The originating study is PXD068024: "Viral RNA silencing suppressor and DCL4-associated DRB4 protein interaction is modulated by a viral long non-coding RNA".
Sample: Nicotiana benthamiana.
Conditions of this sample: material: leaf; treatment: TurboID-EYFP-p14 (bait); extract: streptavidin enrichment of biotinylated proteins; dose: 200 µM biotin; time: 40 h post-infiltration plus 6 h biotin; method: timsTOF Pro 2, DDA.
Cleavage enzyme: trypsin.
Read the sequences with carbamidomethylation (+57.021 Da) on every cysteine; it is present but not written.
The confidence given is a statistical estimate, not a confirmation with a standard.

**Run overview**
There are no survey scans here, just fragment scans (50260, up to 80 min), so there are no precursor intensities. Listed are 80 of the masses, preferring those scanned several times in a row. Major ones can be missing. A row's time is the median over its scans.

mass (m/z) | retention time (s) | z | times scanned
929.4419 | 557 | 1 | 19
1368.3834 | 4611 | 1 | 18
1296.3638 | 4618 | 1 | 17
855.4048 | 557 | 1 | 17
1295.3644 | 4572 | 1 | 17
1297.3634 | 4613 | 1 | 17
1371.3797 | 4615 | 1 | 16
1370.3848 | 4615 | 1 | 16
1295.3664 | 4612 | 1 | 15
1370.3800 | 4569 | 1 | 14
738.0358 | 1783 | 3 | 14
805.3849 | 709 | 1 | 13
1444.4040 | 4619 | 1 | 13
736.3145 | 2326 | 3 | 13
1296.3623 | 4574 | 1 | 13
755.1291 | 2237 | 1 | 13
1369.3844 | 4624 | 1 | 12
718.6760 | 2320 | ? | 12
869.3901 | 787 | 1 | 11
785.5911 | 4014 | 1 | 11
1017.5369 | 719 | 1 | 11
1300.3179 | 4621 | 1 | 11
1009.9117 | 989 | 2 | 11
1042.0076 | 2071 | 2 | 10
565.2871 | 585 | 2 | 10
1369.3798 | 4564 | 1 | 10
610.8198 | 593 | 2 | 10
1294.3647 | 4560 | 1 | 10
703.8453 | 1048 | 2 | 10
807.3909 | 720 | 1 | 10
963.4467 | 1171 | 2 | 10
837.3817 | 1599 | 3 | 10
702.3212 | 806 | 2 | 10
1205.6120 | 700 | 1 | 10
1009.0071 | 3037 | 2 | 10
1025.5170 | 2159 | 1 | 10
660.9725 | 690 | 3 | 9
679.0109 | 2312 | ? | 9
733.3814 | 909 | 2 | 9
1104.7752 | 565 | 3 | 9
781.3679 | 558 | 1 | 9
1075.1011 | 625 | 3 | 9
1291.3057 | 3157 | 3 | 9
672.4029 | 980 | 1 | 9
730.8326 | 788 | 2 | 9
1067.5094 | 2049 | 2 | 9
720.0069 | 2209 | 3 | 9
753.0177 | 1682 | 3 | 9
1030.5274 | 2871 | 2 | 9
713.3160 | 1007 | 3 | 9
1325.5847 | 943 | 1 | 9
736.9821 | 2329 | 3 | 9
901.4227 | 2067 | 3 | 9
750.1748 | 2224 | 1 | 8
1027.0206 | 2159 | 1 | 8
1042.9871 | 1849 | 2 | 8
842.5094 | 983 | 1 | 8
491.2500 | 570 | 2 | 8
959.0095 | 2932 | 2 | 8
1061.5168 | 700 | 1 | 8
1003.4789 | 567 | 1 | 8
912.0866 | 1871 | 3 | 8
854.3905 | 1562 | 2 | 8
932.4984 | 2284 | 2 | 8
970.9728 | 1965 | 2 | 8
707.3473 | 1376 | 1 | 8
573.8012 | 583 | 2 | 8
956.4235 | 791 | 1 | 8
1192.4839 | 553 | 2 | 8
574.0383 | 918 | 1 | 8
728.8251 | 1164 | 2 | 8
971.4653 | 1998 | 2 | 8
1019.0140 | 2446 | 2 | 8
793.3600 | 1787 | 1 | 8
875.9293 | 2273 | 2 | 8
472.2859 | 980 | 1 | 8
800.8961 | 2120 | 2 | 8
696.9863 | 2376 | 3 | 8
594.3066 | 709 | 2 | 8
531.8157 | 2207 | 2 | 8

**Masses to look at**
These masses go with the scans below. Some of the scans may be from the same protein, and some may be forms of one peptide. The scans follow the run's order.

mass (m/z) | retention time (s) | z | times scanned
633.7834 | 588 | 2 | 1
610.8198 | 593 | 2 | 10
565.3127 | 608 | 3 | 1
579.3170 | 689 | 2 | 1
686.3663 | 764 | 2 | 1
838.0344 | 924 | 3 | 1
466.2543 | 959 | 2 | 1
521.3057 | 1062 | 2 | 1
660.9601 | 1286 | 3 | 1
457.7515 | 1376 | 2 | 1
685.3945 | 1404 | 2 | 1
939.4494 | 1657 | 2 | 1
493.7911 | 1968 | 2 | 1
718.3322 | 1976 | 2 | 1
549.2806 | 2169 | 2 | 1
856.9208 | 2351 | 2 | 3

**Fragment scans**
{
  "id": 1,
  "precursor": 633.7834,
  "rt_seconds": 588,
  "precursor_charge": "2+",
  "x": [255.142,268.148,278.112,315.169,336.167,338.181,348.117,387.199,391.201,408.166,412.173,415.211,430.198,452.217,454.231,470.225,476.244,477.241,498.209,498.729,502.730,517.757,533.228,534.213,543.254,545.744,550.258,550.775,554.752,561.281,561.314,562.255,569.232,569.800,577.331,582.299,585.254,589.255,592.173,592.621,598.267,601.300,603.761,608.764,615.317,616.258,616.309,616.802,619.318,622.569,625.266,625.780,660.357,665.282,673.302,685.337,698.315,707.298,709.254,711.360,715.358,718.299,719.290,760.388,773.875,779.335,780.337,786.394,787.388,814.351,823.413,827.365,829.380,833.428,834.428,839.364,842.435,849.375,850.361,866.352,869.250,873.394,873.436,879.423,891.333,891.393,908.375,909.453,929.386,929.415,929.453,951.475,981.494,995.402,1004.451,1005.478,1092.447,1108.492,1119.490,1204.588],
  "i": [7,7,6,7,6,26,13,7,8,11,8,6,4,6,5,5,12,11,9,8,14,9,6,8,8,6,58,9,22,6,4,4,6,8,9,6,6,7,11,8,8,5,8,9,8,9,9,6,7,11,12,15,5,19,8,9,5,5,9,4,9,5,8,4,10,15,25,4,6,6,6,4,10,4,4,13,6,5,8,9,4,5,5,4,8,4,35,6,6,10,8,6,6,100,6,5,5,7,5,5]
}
Annotation: y2 +YR (338.181), y4 +PD (550.258), y5 +D (665.282), y6 +N (779.335), y7 +E (908.375), y8 +S (995.402), y8^2 (498.209), y9 +I (1108.492), y9^2 (554.752), y10^2 +S (598.267), b8 (814.351), b9 +D (929.386), b10 +Y (1092.447), y4-NH3 (533.228), y7-NH3 (891.333), y9-H2O^2 (545.744), y10-H2O^2 (589.255), b5-H2O (470.225), b6-NH3 (585.254), prec-NH3^2 (625.266)
Proposed sequence: ASISENDPDYR (very high, 99%)
Source protein: a variant or close relative of AP-1 complex subunit gamma-2 (LOC107773525, A0AC58U159, Nicotiana tabacum)

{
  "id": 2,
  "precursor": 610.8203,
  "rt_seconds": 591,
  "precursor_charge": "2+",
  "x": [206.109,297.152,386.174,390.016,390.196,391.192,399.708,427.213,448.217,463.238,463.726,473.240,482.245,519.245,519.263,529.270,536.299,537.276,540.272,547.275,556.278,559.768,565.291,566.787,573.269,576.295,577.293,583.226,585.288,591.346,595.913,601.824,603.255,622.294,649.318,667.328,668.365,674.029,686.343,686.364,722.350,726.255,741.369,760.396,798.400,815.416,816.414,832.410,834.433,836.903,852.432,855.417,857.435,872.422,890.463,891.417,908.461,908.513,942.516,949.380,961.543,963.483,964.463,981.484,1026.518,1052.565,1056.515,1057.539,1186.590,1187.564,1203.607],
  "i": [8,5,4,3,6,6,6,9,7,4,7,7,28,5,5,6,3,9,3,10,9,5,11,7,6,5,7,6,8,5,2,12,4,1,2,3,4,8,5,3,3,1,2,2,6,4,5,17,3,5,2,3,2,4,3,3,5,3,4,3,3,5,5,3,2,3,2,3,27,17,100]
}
Annotation: no assignments
Proposed sequence: unidentified

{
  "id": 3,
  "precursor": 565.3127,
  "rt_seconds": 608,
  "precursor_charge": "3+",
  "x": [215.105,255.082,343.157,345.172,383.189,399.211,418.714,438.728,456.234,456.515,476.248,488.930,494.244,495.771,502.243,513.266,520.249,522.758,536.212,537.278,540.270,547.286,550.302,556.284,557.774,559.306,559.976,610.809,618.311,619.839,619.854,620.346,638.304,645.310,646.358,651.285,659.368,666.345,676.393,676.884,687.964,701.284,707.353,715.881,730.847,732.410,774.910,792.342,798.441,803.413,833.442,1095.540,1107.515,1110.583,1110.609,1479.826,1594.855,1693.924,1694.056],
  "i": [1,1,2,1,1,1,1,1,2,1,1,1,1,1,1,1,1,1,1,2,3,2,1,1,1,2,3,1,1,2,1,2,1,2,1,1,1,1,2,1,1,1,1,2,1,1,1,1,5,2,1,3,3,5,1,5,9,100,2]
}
Annotation: y11 (1110.583), y12^2 +K (619.839), y13^2 +L (676.393), y14 +Q (1479.826), y15 +D (1594.855), b2 +VD (215.105), b3 +Q (343.157), y11-NH3^2 (547.286), b14-H2O^2 (715.881), prec-H2O^3 (559.306), prec (1693.924), y12^2 13C (620.346)
Proposed sequence: VDQLKPGTSGHNLTVK (high, 90%)
Source protein: Uncharacterized protein At4g28440-like (LOC104212558, A0A1U7UVU6, Nicotiana sylvestris)

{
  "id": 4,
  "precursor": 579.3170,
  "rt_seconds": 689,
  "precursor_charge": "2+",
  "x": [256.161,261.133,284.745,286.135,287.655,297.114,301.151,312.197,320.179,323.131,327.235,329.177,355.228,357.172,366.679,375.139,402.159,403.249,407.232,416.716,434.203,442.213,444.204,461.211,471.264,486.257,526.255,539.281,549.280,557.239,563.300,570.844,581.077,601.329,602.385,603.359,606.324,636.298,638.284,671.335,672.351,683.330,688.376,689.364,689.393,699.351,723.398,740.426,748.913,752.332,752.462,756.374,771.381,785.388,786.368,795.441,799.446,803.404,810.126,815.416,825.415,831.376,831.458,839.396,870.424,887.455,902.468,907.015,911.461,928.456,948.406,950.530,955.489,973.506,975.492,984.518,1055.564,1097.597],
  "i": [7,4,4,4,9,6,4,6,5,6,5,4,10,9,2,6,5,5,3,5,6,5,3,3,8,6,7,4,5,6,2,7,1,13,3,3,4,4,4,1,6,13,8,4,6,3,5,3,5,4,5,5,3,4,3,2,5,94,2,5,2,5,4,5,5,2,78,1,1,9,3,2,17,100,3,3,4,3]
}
Annotation: y6 (688.376), y7 +D (803.404), y8 +V (902.468), y9 +A (973.506), b3 +AIA (256.161), b4 +V (355.228), b8 (756.374), y6-NH3 (671.335), y7-H2O (785.388), y7-NH3 (786.368), y9-H2O (955.489), b6-H2O (539.281), int(DSQA) (402.159)
Proposed sequence: AIAVDSQAVQR (low, 50%); ALAVDSQAVQR (low, 50%)
I/L variants: identical fragment masses.
Source protein: AP-1 complex subunit gamma-2 (LOC107773525, A0AC58U159, Nicotiana tabacum)

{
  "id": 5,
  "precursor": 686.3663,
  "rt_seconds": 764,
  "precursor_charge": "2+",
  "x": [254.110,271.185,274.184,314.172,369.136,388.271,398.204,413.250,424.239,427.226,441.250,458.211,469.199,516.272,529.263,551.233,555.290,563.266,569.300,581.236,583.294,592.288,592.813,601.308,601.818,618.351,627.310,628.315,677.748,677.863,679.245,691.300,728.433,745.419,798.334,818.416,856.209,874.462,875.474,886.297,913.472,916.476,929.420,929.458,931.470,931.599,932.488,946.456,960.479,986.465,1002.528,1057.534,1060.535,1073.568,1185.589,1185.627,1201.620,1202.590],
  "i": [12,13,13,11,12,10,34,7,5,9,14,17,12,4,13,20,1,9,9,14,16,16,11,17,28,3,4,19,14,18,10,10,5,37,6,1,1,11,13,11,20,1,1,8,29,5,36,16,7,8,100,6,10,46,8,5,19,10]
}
Annotation: y2 +VR (274.184), y6 (745.419), y7 +E (874.462), y8 +G (931.470), y9 +A (1002.528), y10 +A (1073.568), y11 +Q (1201.620), y11^2 (601.308), b5 (441.250), b7 +GE (627.310), y8-H2O (913.472), a5 (413.250), prec-NH3^2 (677.863)
Proposed sequence: AVQAAGEQETLVR (very high, 99%)
Source protein: AP-1 complex subunit gamma-2 (LOC107773525, A0AC58U159, Nicotiana tabacum)

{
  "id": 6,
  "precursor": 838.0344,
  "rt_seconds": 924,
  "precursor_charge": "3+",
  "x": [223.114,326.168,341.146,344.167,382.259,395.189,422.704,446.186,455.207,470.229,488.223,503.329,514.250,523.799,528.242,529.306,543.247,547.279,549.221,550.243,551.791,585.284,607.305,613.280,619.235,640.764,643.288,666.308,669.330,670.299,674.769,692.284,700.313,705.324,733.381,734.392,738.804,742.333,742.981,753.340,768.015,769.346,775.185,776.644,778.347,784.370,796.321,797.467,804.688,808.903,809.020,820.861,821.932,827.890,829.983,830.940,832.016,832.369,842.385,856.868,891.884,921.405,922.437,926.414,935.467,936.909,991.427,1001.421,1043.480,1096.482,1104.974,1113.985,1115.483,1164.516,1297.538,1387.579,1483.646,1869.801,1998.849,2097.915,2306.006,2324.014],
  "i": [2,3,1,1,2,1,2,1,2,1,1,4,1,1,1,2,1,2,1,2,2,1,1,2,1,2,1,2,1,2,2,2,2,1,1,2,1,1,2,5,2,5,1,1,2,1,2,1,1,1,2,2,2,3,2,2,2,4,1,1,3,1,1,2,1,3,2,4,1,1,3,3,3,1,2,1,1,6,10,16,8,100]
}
Annotation: no assignments
Proposed sequence: unidentified

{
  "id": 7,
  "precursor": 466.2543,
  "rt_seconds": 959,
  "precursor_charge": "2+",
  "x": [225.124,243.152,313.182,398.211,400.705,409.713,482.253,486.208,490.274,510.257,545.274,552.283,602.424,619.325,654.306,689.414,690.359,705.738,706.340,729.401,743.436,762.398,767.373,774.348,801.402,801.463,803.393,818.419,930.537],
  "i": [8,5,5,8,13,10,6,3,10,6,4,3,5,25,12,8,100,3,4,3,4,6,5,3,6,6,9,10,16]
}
Annotation: y4 (490.274), y5 +E (619.325), y6 +A (690.359), y7 +Q (818.419), y7^2 (409.713), b3 +LQA (313.182), y7-NH3 (801.402), y7-H2O^2 (400.705), b2-NH3 (225.124)
Proposed sequence: LQAEIAMR (very high, 99%)
Source protein: D-glycerate 3-kinase, chloroplastic (LOC104239031, A0A1U7XQG9, Nicotiana sylvestris)

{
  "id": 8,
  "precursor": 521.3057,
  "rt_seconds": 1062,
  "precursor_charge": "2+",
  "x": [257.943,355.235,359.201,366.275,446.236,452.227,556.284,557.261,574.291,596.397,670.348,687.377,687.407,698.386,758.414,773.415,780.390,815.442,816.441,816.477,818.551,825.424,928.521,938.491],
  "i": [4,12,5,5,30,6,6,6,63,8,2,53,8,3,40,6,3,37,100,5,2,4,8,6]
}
Annotation: y3 +SPR (359.201), y4 +S (446.236), y5 +Q (574.291), y6 +L (687.377), y7 +A (758.414), y8 +G (815.442), y9 +L (928.521), b4 (355.235), y5-H2O (556.284), y5-NH3 (557.261), y6-NH3 (670.348)
Proposed sequence: LLGALQSSPR (very high, 99%)
Source protein: Importin-4 (LOC104229122, A0A1U7WN55, Nicotiana sylvestris)

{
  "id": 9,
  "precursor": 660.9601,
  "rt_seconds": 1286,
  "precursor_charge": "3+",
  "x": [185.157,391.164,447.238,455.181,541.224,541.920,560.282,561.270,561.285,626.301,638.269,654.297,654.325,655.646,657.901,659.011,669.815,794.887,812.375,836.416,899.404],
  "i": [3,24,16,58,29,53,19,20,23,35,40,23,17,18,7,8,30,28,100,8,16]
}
Annotation: y10^2 (626.301), y11^2 +S (669.815), y14^2 +PGM (812.375), b5 (455.181), y9-NH3^2 (560.282)
Proposed sequence: ADGNPGMSDEEVRDFVSR (low, 60%)
Source protein: D-glycerate 3-kinase, chloroplastic (LOC104239031, A0A1U7XQG9, Nicotiana sylvestris), if the peptide is right

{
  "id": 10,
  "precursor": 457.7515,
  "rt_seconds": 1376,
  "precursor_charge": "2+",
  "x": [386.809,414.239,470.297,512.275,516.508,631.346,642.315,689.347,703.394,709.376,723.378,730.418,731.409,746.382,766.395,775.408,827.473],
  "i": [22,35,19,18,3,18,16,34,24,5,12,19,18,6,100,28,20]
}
Annotation: y5 (631.346), y6 +V (730.418), y7 +P (827.473), y7^2 (414.239), b5 (512.275)
Proposed sequence: SPVDLLDR (high, 90%)
Source protein: AP-1 complex subunit gamma-2 (LOC107773525, A0AC58U159, Nicotiana tabacum)

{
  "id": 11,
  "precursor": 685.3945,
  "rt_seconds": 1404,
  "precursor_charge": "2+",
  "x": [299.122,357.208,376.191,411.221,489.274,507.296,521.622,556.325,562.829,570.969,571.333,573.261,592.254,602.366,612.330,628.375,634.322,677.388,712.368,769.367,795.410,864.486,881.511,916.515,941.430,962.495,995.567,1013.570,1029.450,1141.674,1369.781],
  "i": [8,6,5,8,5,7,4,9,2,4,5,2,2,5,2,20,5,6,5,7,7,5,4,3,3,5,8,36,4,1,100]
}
Annotation: y3 +NSR (376.191), y4 +I (489.274), y5 +L (602.366), y8 +SNL (916.515), y9 +P (1013.570), y9^2 (507.296), y10 +K (1141.674), y10^2 (571.333), b3 +DIK (357.208), b8 (881.511), y9-H2O (995.567), y10-NH3^2 (562.829), b8-NH3 (864.486), prec (1369.781)
Proposed sequence: DIKPSNLLINSR (very high, 99%)
Source protein: mitogen-activated protein kinase kinase (LOC104211438, A0A1U7UX84, Nicotiana sylvestris)

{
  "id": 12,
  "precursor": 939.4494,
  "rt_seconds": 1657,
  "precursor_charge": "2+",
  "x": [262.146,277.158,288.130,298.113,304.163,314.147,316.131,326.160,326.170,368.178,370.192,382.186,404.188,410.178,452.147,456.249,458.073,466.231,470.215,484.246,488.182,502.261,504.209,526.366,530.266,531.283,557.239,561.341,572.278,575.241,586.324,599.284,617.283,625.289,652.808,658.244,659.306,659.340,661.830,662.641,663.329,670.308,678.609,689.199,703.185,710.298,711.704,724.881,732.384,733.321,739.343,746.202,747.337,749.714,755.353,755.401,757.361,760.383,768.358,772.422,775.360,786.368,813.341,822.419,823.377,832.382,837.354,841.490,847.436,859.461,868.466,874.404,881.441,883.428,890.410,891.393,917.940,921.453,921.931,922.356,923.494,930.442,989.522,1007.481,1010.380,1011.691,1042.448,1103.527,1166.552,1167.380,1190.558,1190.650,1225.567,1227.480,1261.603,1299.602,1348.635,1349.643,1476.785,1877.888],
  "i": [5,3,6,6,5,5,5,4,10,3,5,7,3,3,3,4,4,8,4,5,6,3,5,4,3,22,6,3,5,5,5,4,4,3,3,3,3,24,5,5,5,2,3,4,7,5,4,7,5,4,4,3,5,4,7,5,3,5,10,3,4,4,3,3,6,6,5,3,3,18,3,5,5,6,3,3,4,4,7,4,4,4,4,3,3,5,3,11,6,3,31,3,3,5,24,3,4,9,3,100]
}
Annotation: y2 +ER (304.163), y4 +NL (531.283), y5 +Q (659.340), y6 +L (772.422), y7 +S (859.461), y9 +DE (1103.527), y10 +S (1190.558), y11 +A (1261.603), y12 +S (1348.635), y14^2 +EW (832.382), b4 (530.266), b5 +S (617.283), b7 +AS (775.360), y6-NH3 (755.401), y14-H2O^2 (823.377), y15-NH3^2 (874.404), b3-H2O (326.170), b5-H2O (599.284), b6-H2O (670.308), b7-H2O (757.361), a4 (502.261), prec-H2O^2 (930.442), prec (1877.888), int(TEWS) (504.209)
Proposed sequence: ITEWSASDESLQNLER (very high, 99%)
Source protein: Late blight resistance protein homolog R1A-3 (LOC104220876, A0A1U7VYV2, Nicotiana sylvestris)

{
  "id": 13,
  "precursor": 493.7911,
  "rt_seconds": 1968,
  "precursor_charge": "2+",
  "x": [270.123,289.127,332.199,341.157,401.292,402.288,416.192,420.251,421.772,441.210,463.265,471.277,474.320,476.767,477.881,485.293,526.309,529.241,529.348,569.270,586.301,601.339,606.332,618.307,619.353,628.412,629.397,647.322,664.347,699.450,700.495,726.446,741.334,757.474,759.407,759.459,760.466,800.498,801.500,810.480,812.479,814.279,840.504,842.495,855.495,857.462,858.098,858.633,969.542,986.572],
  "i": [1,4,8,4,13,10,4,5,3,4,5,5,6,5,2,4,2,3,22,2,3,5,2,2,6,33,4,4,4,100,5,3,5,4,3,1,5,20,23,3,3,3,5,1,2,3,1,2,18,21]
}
Annotation: y3 +LLR (401.292), y4 +Q (529.348), y5 +V (628.412), y6 +A (699.450), y7 +T (800.498), b5 (586.301), b7 +LL (812.479), b2-H2O (270.123), b3-H2O (341.157), b5-NH3 (569.270)
Proposed sequence: WTAVQLLR (very high, 99%)
Source protein: mitogen-activated protein kinase kinase (LOC104211438, A0A1U7UX84, Nicotiana sylvestris)

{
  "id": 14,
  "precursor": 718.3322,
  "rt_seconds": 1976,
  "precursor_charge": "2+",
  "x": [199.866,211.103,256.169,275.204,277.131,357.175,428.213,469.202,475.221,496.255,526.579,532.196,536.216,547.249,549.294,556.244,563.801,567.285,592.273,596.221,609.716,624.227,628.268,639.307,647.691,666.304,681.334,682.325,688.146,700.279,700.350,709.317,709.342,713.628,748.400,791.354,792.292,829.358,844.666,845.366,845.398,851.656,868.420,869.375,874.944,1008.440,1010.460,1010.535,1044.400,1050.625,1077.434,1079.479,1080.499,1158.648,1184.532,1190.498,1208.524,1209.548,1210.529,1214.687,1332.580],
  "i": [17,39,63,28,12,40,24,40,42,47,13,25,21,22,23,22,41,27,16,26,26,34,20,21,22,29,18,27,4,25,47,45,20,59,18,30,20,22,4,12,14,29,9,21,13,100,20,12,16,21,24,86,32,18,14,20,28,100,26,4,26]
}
Annotation: y3 +WYK (496.255), y4 +A (567.285), y5 +D (682.325), y6 +Y (845.398), y7 +Y (1008.440), y8 +A (1079.479), y9 +E (1208.524), b3 +NLE (357.175), b4 +A (428.213), b7 +YYD (869.375), y9-H2O (1190.498), prec-H2O^2 (709.317), int(YDAW) (536.216)
Proposed sequence: NLEAYYDAWYK (very high, 99%)
Source protein: D-glycerate 3-kinase, chloroplastic (LOC104239031, A0A1U7XQG9, Nicotiana sylvestris)

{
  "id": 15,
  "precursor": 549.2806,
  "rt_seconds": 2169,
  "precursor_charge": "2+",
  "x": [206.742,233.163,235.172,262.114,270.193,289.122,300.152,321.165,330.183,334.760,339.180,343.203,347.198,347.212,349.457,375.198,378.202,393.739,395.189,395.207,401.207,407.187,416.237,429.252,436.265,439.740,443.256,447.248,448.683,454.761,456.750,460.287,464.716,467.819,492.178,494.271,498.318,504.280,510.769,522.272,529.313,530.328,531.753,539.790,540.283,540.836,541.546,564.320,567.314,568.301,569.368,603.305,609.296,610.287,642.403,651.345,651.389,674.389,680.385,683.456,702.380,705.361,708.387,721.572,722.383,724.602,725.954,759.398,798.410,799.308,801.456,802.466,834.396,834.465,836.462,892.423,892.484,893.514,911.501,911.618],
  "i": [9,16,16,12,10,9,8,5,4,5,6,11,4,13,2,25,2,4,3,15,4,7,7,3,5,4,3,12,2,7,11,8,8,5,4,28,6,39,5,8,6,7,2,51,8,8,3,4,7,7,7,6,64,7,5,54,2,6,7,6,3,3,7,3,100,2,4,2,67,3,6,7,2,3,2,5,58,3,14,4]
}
Annotation: y4 (504.280), y5 +F (651.345), y6 +F (798.410), y7 +L (911.501), b3 +GEL (300.152), y7-H2O^2 (447.248), prec-H2O^2 (540.283)
Proposed sequence: GELFFITDR (high, 90%)
Source protein: Uncharacterized protein LOC104232138 (LOC104232138, A0A1U7X9F1, Nicotiana sylvestris)

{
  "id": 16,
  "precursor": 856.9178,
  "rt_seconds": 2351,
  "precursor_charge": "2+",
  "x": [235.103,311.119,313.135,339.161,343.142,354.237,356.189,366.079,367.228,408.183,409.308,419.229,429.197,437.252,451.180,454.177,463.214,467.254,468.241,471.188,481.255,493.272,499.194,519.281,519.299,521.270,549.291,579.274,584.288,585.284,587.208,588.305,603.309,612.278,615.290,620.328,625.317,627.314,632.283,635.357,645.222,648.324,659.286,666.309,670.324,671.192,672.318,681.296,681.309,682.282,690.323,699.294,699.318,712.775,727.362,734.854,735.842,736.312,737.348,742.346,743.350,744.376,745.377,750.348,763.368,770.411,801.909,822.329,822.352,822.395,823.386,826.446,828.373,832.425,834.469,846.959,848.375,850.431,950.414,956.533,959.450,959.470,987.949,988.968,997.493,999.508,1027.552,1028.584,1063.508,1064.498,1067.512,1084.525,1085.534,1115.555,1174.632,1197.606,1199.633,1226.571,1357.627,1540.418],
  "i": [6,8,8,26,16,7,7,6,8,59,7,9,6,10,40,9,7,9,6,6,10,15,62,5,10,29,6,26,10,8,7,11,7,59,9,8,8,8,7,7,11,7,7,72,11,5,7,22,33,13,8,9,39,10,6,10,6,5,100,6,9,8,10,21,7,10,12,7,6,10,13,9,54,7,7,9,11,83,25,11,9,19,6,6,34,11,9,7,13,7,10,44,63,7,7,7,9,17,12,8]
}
Annotation: y6 (750.348), y8 +EA (950.414), y9 +L (1063.508), y10 +Y (1226.571), y12^2 +IE (734.854), b5 (648.324), b4-H2O (467.254), a5 (620.328)
Proposed sequence: ELIEYLEASDPEFR with an M+2 precursor (moderate, 70%)
Source protein: AP-1 complex subunit gamma-2 (LOC107773525, A0AC58U159, Nicotiana tabacum), if the peptide is right

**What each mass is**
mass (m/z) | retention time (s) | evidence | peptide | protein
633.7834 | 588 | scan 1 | ASISENDPDYR | a variant or close relative of AP-1 complex subunit gamma-2 (A0AC58U159)
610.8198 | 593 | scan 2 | unlabelled | -
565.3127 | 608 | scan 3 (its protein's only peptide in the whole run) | VDQLKPGTSGHNLTVK | Uncharacterized protein At4g28440-like (A0A1U7UVU6) (rests on one peptide)
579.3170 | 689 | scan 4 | AIAVDSQAVQR (I or L uncertain) | AP-1 complex subunit gamma-2 (A0AC58U159)
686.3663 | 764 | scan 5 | AVQAAGEQETLVR | AP-1 complex subunit gamma-2 (A0AC58U159)
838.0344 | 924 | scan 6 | unlabelled | -
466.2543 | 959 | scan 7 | LQAEIAMR | D-glycerate 3-kinase, chloroplastic (A0A1U7XQG9)
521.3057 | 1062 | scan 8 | LLGALQSSPR | Importin-4 (A0A1U7WN55)
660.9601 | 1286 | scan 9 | ADGNPGMSDEEVRDFVSR (uncertain) | D-glycerate 3-kinase, chloroplastic (A0A1U7XQG9), if the peptide is right
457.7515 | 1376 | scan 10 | SPVDLLDR | AP-1 complex subunit gamma-2 (A0AC58U159)
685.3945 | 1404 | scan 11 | DIKPSNLLINSR | mitogen-activated protein kinase kinase (A0A1U7UX84)
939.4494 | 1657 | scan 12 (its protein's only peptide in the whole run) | ITEWSASDESLQNLER | Late blight resistance protein homolog R1A-3 (A0A1U7VYV2) (rests on one peptide)
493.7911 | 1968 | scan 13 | WTAVQLLR | mitogen-activated protein kinase kinase (A0A1U7UX84)
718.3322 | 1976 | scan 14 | NLEAYYDAWYK | D-glycerate 3-kinase, chloroplastic (A0A1U7XQG9)
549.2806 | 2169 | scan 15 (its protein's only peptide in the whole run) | GELFFITDR | Uncharacterized protein LOC104232138 (A0A1U7X9F1) (rests on one peptide)
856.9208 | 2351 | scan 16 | ELIEYLEASDPEFR with an M+2 precursor (uncertain) | AP-1 complex subunit gamma-2 (A0AC58U159), if the peptide is right

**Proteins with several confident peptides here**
- Scans 1, 4, 5 and 10: 4 peptides of AP-1 complex subunit gamma-2 (LOC107773525, A0AC58U159, Nicotiana tabacum) or of its close relatives. Scan 16 may belong here too.
- Scans 7 and 14: 2 peptides of D-glycerate 3-kinase, chloroplastic (LOC104239031, A0A1U7XQG9, Nicotiana sylvestris). These scans cover residues 358-368 and 389-396 of its 454 residues. Scan 9 may belong here too.
- Scans 11 and 13: 2 peptides of mitogen-activated protein kinase kinase (LOC104211438, A0A1U7UX84, Nicotiana sylvestris). These scans cover residues 142-153 and 269-276 of its 316 residues.